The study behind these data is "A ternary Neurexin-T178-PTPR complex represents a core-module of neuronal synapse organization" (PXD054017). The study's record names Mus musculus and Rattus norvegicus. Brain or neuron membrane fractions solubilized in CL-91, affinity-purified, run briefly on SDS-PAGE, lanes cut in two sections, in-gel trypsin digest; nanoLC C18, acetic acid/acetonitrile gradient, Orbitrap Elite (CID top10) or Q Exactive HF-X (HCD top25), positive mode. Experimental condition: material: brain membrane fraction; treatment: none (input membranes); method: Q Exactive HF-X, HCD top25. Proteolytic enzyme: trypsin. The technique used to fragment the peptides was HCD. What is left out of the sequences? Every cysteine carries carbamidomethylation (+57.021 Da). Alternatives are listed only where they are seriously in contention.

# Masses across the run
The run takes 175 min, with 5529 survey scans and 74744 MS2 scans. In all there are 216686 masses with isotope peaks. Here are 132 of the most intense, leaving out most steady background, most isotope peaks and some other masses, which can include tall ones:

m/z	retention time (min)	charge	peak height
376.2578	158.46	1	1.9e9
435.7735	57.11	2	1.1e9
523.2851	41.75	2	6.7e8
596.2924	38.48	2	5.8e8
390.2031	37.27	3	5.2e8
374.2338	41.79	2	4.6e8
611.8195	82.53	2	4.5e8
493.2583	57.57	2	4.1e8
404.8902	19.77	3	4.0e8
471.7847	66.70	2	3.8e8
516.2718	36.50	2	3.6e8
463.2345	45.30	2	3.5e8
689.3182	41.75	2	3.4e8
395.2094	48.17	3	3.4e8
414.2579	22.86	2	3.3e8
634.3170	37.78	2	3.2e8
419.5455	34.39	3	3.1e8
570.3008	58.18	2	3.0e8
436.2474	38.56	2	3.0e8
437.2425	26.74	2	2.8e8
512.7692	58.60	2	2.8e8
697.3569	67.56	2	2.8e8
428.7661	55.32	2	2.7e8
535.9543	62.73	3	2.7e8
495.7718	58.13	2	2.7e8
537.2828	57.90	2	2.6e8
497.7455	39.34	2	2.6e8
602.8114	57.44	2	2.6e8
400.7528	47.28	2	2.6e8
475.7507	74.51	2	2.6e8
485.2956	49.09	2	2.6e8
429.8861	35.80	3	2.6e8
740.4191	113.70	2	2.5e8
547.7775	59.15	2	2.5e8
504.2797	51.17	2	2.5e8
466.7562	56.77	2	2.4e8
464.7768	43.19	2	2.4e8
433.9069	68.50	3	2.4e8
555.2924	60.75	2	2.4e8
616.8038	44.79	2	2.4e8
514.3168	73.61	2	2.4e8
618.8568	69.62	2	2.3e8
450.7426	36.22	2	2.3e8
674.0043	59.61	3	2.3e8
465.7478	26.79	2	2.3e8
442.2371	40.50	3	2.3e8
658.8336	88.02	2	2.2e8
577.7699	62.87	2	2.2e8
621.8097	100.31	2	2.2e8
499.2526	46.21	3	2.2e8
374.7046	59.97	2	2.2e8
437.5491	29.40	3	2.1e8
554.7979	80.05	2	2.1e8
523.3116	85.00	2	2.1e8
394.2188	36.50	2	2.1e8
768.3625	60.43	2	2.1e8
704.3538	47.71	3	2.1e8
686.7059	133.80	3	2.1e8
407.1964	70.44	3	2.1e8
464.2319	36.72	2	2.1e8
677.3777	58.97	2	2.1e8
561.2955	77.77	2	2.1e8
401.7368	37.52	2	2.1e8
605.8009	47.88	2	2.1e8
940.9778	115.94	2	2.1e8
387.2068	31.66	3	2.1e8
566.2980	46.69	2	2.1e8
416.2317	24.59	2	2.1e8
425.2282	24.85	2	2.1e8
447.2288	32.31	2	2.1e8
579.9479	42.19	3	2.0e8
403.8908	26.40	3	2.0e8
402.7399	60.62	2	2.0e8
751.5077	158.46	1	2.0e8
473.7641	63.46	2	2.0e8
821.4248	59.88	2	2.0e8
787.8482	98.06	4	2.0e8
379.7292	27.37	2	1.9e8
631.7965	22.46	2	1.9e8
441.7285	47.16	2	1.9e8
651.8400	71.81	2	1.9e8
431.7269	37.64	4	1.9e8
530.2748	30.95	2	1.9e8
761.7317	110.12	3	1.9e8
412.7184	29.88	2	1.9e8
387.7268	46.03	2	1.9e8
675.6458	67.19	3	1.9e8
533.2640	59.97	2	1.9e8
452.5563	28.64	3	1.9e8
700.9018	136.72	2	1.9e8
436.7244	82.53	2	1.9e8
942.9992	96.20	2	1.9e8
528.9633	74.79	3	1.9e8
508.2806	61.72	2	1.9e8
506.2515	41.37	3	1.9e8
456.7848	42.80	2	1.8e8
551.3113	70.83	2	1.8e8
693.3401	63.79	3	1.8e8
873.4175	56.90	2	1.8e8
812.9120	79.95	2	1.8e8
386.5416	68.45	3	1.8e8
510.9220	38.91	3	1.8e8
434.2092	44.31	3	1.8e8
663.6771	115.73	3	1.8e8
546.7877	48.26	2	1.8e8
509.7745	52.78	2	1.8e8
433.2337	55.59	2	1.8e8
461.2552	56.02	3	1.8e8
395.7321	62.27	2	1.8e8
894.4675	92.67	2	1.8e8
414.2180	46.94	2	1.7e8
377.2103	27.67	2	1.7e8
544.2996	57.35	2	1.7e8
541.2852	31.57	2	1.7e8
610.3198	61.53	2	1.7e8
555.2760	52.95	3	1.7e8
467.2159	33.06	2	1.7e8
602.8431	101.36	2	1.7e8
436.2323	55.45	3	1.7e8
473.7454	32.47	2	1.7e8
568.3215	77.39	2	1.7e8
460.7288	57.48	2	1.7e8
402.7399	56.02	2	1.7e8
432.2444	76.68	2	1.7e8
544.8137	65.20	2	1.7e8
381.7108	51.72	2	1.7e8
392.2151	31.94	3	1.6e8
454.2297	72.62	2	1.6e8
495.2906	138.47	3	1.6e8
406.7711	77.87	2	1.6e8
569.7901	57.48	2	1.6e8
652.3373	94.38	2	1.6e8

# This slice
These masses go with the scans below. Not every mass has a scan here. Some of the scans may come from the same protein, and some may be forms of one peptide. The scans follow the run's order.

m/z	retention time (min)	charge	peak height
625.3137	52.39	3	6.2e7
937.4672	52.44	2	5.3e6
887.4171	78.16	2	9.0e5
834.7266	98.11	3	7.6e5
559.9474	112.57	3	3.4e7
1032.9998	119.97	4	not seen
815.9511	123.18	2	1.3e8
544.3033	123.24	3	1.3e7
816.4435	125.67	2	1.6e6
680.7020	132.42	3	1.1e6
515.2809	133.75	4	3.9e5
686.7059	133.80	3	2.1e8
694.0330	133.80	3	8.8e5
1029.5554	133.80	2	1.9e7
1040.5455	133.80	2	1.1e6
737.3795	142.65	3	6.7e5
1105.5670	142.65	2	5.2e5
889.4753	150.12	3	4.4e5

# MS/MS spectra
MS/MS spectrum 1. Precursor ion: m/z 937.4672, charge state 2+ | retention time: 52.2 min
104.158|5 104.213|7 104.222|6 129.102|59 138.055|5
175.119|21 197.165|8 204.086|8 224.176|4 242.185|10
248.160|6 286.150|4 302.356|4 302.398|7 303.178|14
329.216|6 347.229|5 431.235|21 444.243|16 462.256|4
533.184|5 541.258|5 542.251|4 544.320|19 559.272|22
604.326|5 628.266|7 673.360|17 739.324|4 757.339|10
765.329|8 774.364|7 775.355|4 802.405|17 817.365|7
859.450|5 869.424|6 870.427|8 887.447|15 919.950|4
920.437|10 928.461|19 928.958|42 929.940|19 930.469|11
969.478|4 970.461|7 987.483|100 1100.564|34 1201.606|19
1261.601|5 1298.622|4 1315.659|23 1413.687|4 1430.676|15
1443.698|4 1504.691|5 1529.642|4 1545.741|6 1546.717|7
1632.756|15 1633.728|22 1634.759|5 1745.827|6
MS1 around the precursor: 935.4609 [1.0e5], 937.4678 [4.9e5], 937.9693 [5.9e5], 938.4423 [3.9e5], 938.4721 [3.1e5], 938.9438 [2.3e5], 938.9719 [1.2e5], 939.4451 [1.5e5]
Sequence: KLSDDNTIGQEEIQQR, firm
Peak assignments:
  987.483 y8
  928.958 precursor-NH3++
  1100.564 y9
  1315.659 y11
  559.272 b5
  431.235 y3
  175.119 y1
  928.461 precursor-H2O++
  544.320 y4
  673.360 y5
  802.405 y6
  444.243 b4
  1430.676 y12
  1632.756 y14
  887.447 b8
  303.178 y2
  930.469 y7
  242.185 b2
  757.339 b7-NH3
  870.427 b8-NH3
  970.461 y8-NH3
  774.364 b7
  869.424 b8-H2O
  1745.827 y15
  329.216 b3
  859.450 a8
  541.258 b5-H2O
  1443.698 b13
  969.478 y8-H2O
  224.176 b2-H2O
  542.251 b5-NH3
  286.150 y2-NH3
  1298.622 y11-NH3
  775.355 b7 isotope

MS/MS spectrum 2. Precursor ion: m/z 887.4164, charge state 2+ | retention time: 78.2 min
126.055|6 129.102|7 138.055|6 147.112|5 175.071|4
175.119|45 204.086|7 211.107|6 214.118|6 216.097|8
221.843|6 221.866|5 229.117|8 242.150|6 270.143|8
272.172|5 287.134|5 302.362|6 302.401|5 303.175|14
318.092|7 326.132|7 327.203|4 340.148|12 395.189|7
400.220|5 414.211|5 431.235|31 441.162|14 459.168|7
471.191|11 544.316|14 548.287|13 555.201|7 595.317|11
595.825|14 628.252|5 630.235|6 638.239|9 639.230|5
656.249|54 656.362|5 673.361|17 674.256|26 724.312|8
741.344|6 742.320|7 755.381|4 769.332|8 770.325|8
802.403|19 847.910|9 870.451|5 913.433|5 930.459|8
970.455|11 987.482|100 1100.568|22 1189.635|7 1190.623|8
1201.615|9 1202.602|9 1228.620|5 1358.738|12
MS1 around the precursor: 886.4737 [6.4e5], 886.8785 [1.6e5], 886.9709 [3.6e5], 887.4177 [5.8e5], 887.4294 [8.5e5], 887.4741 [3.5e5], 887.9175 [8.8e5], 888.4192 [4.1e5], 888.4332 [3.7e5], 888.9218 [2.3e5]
Against scan 1, the neutral mass is about 100.10 Da lighter. The peaks in common include that scan's y2, y3, y4, y5, y6, y7, y8 and y9. Moved by the same mass: scan 1's b3 to 229.117 (b2 here), b5 to 459.168 (b4 here), b7 to 674.256 (b6 here).
Sequence: [Formyl]-LSDDNTIGQEEIQQR, tentative; alternatively LS[Formyl]DDNTIGQEEIQQR, speculative
Too few site-determining ions to place the modification firmly.
Peak assignments, taking the likeliest candidate:
  987.482 y8
  656.249 b6-H2O
  175.119 y1
  431.235 y3
  674.256 b6
  1100.568 y9
  802.403 y6
  673.361 y5
  544.316 y4
  303.175 y2
  441.162 b4-H2O
  970.455 y8-NH3
  1201.615 y10
  1202.602 y10 isotope
  930.459 y7
  216.097 internal-NT
  769.332 b7-H2O
  770.325 b7-NH3
  229.117 b2
  318.092 internal-SDD
  326.132 b3-H2O
  555.201 b5-H2O
  459.168 b4
  211.107 b2-H2O
  242.150 internal-IQ
  414.211 y3-NH3
  400.220 internal-TIGQ
  913.433 y7-NH3

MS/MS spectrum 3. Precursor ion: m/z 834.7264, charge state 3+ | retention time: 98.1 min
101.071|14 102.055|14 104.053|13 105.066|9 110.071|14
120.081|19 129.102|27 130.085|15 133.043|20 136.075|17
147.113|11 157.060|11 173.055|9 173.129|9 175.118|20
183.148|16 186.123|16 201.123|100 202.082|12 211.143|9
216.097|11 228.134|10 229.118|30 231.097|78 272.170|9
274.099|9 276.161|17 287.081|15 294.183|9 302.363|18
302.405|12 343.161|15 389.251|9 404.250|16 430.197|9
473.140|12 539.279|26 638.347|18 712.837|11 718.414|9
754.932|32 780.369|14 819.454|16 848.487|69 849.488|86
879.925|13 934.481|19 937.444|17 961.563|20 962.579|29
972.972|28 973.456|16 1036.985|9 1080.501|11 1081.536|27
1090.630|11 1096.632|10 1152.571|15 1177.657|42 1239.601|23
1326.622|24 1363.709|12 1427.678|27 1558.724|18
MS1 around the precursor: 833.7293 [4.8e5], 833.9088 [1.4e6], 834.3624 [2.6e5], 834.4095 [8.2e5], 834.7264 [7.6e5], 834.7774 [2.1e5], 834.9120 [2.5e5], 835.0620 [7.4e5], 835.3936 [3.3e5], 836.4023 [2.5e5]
Sequence: DLNSQADSLMTSSAFDTSQVKEK, firm
Peak assignments:
  201.123 a2
  229.118 b2
  972.972 y18++
  1081.536 y9
  1427.678 y13
  129.102 y1-H2O
  1326.622 y12
  1239.601 y11
  934.481 y8
  120.081 F immonium
  1558.724 y14
  937.444 y17++
  276.161 y2
  819.454 y7
  404.250 y3
  1152.571 y10
  343.161 b3
  130.085 y1-NH3
  101.071 Q immonium
  102.055 E immonium
  104.053 M immonium
  879.925 y16++
  147.113 y1
  1080.501 y20++
  1036.985 y19++
  274.099 internal-ADS
  718.414 y6
  430.197 b4

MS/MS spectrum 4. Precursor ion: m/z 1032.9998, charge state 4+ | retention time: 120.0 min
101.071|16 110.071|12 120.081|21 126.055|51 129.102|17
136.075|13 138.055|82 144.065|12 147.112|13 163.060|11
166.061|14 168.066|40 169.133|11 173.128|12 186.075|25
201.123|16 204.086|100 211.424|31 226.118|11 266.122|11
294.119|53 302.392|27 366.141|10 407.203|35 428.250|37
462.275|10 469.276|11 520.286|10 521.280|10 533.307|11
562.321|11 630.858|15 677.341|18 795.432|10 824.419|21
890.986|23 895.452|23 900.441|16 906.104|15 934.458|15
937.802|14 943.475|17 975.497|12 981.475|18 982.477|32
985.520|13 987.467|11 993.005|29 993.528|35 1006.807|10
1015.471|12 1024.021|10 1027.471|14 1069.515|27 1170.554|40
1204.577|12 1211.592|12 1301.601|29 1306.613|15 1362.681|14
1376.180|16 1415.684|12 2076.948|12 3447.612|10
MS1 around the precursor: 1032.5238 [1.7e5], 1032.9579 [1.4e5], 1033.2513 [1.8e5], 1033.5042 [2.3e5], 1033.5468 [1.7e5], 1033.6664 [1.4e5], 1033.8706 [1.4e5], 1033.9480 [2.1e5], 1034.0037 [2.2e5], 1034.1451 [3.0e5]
Sequence: [Formyl]-HQLLEADISAHEDRLKDLNSQADSLMTSSAFDTSQVK, tentative
Peak assignments:
  294.119 b2
  1170.554 y11
  407.203 b3
  982.477 y9
  1301.601 y12
  1069.515 y10
  895.452 y8
  824.419 y7
  120.081 F immonium
  677.341 y6
  129.102 y1-H2O
  943.475 b25+++
  101.071 Q immonium
  934.458 b16-NH3++
  166.061 b1
  147.112 y1
  110.071 H immonium
  562.321 y5
  266.122 a2
  520.286 b4

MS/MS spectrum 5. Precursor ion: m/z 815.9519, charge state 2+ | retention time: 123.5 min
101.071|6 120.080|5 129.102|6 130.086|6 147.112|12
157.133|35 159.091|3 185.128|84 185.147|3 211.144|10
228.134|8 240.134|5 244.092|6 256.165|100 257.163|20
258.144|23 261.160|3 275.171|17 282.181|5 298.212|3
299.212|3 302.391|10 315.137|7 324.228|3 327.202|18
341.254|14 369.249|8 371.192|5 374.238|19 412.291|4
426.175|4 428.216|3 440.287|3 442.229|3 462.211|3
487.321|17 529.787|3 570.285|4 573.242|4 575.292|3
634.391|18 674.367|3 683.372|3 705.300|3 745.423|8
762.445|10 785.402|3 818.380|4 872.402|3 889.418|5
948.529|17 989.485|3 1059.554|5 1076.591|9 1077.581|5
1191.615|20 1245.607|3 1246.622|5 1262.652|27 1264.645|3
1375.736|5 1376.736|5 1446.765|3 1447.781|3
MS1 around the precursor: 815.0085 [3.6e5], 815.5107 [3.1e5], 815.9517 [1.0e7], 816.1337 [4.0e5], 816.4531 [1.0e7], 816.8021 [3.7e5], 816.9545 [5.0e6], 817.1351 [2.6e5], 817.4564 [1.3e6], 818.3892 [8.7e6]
Sequence: LAALADQWQFLVQK, firm
Peak assignments:
  256.165 b3
  185.128 b2
  157.133 a2
  1262.652 y10
  258.144 y2-NH3
  257.163 y2-H2O
  1191.615 y9
  374.238 y3
  634.391 y5
  327.202 internal-AALA
  948.529 y7
  487.321 y4
  275.171 y2
  341.254 a4
  147.112 y1
  762.445 y6
  1076.591 y8
  369.249 b4
  228.134 internal-VQ
  745.423 y6-NH3
  101.071 Q immonium
  244.092 internal-DQ
  129.102 y1-H2O
  130.086 y1-NH3
  1376.736 y11 isotope
  1077.581 y8 isotope
  371.192 internal-ALAD
  1375.736 y11
  120.080 F immonium
  1059.554 y8-NH3
  412.291 a5
  575.292 internal-WQFL
  462.211 internal-WQF
  428.216 internal-LADQ
  1447.781 y12 isotope
  440.287 b5
  1446.765 y12
  159.091 W immonium
  683.372 b7
  261.160 internal-FL

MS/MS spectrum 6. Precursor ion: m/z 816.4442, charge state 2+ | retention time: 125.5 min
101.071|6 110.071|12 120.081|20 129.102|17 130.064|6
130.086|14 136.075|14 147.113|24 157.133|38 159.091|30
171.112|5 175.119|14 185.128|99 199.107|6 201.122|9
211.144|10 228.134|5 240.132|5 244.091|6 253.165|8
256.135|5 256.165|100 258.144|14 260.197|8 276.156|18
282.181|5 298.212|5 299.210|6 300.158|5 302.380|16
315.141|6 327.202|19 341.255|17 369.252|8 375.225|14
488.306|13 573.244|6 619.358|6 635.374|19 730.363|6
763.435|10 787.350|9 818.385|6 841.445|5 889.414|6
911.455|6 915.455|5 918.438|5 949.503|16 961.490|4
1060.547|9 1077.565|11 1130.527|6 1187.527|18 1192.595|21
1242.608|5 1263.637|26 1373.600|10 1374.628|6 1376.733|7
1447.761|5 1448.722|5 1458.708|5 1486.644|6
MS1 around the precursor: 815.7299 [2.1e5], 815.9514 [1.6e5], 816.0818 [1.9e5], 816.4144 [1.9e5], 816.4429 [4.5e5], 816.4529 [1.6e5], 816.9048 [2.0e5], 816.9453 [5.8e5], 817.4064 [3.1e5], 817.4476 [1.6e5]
Compared with scan 5, the neutral mass is about 0.98 Da heavier. Recurring here: scan 5's b2, b3, b4 and y1. Shifted by that mass: scan 5's y2 to 276.156, y3 to 375.225, y4 to 488.306, y5 to 635.374, y6 to 763.435.
Sequence: LAALADQWQFLVQ[Deamidated]K, firm
Peak assignments:
  256.165 b3
  185.128 b2
  157.133 a2
  159.091 W immonium
  1263.637 y10
  147.113 y1
  1192.595 y9
  120.081 F immonium
  327.202 internal-AALA
  635.374 y5
  276.156 y2
  129.102 y1-H2O
  341.255 a4
  949.503 y7
  375.225 y3
  258.144 y2-H2O
  130.086 y1-NH3
  488.306 y4
  1077.565 y8
  763.435 y6
  1060.547 y8-NH3
  369.252 b4
  1376.733 y11
  244.091 internal-DQ
  101.071 Q immonium
  315.141 internal-QW
  1447.761 y12
  300.158 internal-LAD

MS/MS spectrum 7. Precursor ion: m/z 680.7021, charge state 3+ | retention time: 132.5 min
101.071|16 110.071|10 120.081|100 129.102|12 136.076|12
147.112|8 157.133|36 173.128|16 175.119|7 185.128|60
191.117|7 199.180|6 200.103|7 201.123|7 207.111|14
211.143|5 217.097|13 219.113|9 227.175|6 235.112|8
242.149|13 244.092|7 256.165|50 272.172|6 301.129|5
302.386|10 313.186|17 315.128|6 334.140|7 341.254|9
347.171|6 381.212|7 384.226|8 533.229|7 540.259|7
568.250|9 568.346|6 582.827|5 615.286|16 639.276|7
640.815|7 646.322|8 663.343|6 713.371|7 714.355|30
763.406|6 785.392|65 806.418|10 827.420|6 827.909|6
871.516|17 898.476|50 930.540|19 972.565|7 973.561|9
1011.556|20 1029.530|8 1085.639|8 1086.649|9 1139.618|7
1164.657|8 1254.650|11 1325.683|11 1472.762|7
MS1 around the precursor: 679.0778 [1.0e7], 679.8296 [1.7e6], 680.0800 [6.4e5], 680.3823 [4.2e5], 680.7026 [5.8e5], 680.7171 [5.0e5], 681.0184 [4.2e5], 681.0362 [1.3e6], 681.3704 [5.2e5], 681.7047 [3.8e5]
Sequence: IAALQAFADQLIAVD[Dehydrated]HYAK, good
Peak assignments:
  120.081 F immonium
  785.392 y7
  185.128 b2
  256.165 b3
  898.476 y8
  157.133 a2
  714.355 y6
  1011.556 y9
  313.186 internal-ALQ
  101.071 Q immonium
  615.286 y5
  242.149 internal-LQ
  129.102 y1-H2O
  136.076 Y immonium
  1325.683 y12
  1254.650 y11
  110.071 H immonium
  219.113 internal-AF
  384.226 internal-AALQ
  147.112 y1
  1029.530 b10
  200.103 internal-QA
  244.092 internal-DQ
  201.123 y2-NH3
  1472.762 y13
  381.212 y3
  1139.618 y10
  191.117 internal-AF-CO
  334.140 internal-FAD
  568.346 b6
  663.343 y12++
  315.128 internal-ADQ
  827.909 y15-NH3++
  199.180 internal-LI-CO
  347.171 internal-QAF
  827.420 y15-H2O++
  227.175 internal-LI
  301.129 internal-HY

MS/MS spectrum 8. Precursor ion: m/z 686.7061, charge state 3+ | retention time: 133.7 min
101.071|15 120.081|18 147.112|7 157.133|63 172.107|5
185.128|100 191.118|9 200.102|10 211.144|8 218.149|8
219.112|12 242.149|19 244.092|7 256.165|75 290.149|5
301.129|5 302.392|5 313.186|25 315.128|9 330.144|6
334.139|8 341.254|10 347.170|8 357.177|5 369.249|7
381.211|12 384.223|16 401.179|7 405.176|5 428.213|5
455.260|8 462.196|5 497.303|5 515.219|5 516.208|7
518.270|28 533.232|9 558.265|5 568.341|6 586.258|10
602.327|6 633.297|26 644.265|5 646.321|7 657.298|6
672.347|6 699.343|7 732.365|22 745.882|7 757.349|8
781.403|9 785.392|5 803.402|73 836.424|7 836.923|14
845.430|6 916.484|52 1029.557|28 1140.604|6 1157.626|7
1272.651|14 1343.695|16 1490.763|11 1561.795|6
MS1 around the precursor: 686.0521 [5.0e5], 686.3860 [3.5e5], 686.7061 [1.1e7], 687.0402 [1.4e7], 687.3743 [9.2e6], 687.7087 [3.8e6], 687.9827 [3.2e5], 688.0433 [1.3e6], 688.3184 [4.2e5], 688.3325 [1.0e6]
Relative to scan 7, the neutral mass is about 18.01 Da heavier. Recurring here: that scan's b2, b3, b6, y1 and y3. Shifted by that mass: that scan's y5 to 633.297, y6 to 732.365, y7 to 803.402, y8 to 916.484, y10 to 1157.626.
Sequence: IAALQAFADQLIAVDHYAK, firm
Peak assignments:
  185.128 b2
  256.165 b3
  803.402 y7
  157.133 a2
  916.484 y8
  1029.557 precursor++
  518.270 y4
  633.297 y5
  313.186 internal-ALQ
  732.365 y6
  242.149 internal-LQ
  120.081 F immonium
  384.223 internal-AALQ
  1343.695 y12
  101.071 Q immonium
  1272.651 y11
  836.923 y15-NH3++
  219.112 internal-AF
  381.211 y3
  1490.763 y13
  341.254 a4
  200.102 internal-QA
  315.128 internal-ADQ
  781.403 y14++
  191.118 internal-AF-CO
  334.139 internal-FAD
  347.170 internal-QAF
  218.149 y2
  244.092 internal-DQ
  1157.626 y10
  369.249 b4
  147.112 y1
  745.882 y13++
  836.424 y15-H2O++
  1140.604 y10-NH3
  672.347 y12++
  845.430 y15++
  568.341 b6
  1561.795 y14
  515.219 internal-VDHY
  290.149 internal-AFA
  497.303 b5
  172.107 internal-QA-CO
  428.213 internal-ADQL
  462.196 internal-FADQ
  405.176 internal-AFAD
  357.177 internal-DQL
  785.392 y7-H2O
  301.129 internal-HY

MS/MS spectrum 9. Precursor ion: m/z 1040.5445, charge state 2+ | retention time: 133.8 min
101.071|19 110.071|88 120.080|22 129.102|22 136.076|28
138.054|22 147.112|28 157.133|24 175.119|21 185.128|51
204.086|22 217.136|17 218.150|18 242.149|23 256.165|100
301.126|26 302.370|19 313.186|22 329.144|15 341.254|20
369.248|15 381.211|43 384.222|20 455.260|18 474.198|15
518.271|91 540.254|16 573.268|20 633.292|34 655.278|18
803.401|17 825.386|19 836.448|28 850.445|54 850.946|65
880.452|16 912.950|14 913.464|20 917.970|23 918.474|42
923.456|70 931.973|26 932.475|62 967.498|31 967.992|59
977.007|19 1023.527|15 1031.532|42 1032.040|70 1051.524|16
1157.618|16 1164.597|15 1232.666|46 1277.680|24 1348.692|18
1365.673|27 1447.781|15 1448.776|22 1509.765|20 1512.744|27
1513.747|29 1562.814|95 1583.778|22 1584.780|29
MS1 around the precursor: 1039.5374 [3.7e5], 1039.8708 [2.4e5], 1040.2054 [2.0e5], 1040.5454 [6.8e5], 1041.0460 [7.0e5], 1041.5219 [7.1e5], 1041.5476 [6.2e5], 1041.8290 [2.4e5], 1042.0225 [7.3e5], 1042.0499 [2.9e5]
Relative to scan 8, this peptide measures about 21.98 Da heavier. Recurring here: that scan's b4, y1, y2, y3, y4, y5, y7 and y10. Shifted by that mass: scan 8's y12 to 1365.673, y13 to 1512.744, y14 to 1583.778.
Sequence: IAALQAFADQLIAVDHYAK, carrying a sodium ion in place of a proton (+21.982 Da) at an undetermined site, good
Peak assignments:
  256.165 b3
  1562.814 b15
  518.271 y4
  110.071 H immonium
  923.456 b9
  1032.040 precursor-NH3++
  850.946 b16++ isotope
  967.992 b18++ isotope
  850.445 b16++
  185.128 b2
  381.211 y3
  1031.532 precursor-H2O++
  633.292 y5
  967.498 b18++
  1513.747 y13 isotope
  1584.780 y14 isotope
  147.112 y1
  136.076 Y immonium
  1512.744 y13
  1365.673 y12
  931.973 b17++
  301.126 internal-HY
  1277.680 b12
  157.133 a2
  242.149 internal-LQ
  1583.778 y14
  129.102 y1-H2O
  313.186 internal-ALQ
  1448.776 b14 isotope
  120.080 F immonium
  384.222 internal-AALQ
  341.254 a4
  101.071 Q immonium
  218.150 y2
  803.401 y7
  1157.618 y10
  1051.524 b10
  369.248 b4
  1164.597 b11
  1447.781 b14
  1023.527 a10

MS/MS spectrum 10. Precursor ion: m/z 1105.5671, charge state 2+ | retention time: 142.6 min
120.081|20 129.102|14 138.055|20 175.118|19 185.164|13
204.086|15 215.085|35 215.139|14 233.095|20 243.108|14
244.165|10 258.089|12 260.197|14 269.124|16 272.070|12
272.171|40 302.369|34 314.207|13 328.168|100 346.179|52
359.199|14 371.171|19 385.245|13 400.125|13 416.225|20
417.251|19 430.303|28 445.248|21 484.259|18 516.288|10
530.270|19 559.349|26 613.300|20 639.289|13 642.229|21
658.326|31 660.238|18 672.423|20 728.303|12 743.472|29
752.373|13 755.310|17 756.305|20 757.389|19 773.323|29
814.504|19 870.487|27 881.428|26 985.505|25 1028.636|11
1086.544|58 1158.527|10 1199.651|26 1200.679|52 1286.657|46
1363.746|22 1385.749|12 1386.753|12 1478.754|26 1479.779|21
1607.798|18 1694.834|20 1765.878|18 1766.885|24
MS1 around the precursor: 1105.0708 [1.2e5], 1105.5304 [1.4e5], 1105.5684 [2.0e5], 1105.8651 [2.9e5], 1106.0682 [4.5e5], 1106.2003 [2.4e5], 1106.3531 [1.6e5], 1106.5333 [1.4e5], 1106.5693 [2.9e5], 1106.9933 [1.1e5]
Sequence: MTLVASEDYGDTLAAIQ[Deamidated]GLLK, firm
Peak assignments:
  328.168 b3-H2O
  1200.679 y12
  346.179 b3
  215.085 b2-H2O
  743.472 y7
  430.303 y4
  1478.754 y14
  559.349 y5
  1766.885 y17 isotope
  1363.746 y13
  445.248 b4
  1479.779 y14 isotope
  1694.834 y16
  233.095 b2
  672.423 y6
  417.251 a4
  814.504 y8
  1607.798 y15
  1765.878 y17
  129.102 y1-H2O
  260.197 y2
  385.245 internal-TLVA
  314.207 internal-TLV
  1028.636 y10
  516.288 b5

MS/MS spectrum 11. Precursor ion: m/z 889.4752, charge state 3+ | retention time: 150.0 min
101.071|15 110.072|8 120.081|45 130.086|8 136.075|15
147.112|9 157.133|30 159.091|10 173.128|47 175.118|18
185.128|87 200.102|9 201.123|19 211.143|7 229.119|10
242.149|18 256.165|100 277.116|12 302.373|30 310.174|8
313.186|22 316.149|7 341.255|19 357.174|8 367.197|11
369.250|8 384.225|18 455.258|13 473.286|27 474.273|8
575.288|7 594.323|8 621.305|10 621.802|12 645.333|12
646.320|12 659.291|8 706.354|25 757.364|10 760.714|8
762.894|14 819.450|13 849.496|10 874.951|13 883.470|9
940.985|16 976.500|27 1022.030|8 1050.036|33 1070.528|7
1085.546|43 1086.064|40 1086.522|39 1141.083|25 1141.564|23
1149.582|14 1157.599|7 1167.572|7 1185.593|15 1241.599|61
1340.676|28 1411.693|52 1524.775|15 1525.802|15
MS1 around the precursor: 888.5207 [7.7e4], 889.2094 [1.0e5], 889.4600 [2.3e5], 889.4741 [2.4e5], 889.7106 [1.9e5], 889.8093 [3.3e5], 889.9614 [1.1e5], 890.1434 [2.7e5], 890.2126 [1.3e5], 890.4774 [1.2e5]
Against scan 7, this peptide measures about 626.32 Da heavier. The peaks in common include scan 7's b2 and b3. Shifted by that mass, divided by the ion's charge: that scan's y5 to 1241.599 (y11 here), y6 to 1340.676 (y12 here), y7 to 1411.693 (y13 here), y8 to 1524.775 (y14 here), y12++ to 976.500 (y18++ here).
Sequence: IAALQAFADQLIAVD[Dehydrated]HYAKGDIANR, fair; alternatively IAALQAFADQLIAVDHYAKGD[Dehydrated]IANR, speculative
Too few site-determining ions to place the modification firmly.
Peak assignments, taking the likeliest candidate:
  256.165 b3
  185.128 b2
  1241.599 y11
  1411.693 y13
  120.081 F immonium
  1085.546 y20++
  1086.064 y20++ isotope
  1050.036 y19++
  157.133 a2
  1340.676 y12
  976.500 y18++
  473.286 y4
  706.354 y13++
  1141.083 y21-NH3++
  313.186 internal-ALQ
  201.123 internal-DI-CO
  341.255 a4
  384.225 internal-AALQ
  242.149 internal-LQ
  175.118 y1
  940.985 y17++
  136.075 Y immonium
  1524.775 y14
  101.071 Q immonium
  1525.802 y14 isotope
  762.894 y14++
  1149.582 y21++
  819.450 y15++
  874.951 y16-NH3++
  645.333 y6
  621.802 y11++ isotope
  621.305 y11++
  229.119 internal-DI
  200.102 internal-QA
  883.470 y16++
  357.174 internal-DQL
  369.250 b4
  110.072 H immonium

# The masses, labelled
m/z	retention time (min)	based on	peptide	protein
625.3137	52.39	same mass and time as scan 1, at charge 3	KLSDDNTIGQEEIQQR	Sptan1
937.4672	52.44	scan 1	KLSDDNTIGQEEIQQR	Sptan1
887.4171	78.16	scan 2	[Formyl]-LSDDNTIGQEEIQQR (site uncertain)	Sptan1
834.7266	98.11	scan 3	DLNSQADSLMTSSAFDTSQVKEK	Sptan1
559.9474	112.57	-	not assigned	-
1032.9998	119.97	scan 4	[Formyl]-HQLLEADISAHEDRLKDLNSQADSLMTSSAFDTSQVK (only a guess)	Sptan1, if the peptide is right
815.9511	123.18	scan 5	LAALADQWQFLVQK	Sptan1
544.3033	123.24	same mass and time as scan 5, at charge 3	LAALADQWQFLVQK	Sptan1
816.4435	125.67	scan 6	LAALADQWQFLVQ[Deamidated]K	Sptan1
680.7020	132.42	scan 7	IAALQAFADQLIAVD[Dehydrated]HYAK	Sptan1
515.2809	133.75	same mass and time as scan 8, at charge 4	IAALQAFADQLIAVDHYAK	Sptan1
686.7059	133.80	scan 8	IAALQAFADQLIAVDHYAK	Sptan1
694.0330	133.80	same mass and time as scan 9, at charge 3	IAALQAFADQLIAVDHYAK, carrying a sodium ion in place of a proton (+21.982 Da) at an undetermined site	Sptan1
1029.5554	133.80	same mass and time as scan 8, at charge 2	IAALQAFADQLIAVDHYAK	Sptan1
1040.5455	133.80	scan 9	IAALQAFADQLIAVDHYAK + a sodium ion in place of a proton (+21.982 Da) (site open)	Sptan1
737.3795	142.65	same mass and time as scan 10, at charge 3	MTLVASEDYGDTLAAIQ[Deamidated]GLLK	Sptan1
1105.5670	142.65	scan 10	MTLVASEDYGDTLAAIQ[Deamidated]GLLK	Sptan1
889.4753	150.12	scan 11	IAALQAFADQLIAVD[Dehydrated]HYAKGDIANR (site uncertain)	Sptan1

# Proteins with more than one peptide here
- Scans 1, 2, 3, 5, 6, 7, 8, 9, 10 and 11: 7 peptides of Spectrin alpha chain, non-erythrocytic 1 (Sptan1, P16546). These scans cover residues 1501-1525, 1633-1646, 1716-1738, 1829-1844 and 1890-1910 of its 2472 residues. Scan 4 may belong here too.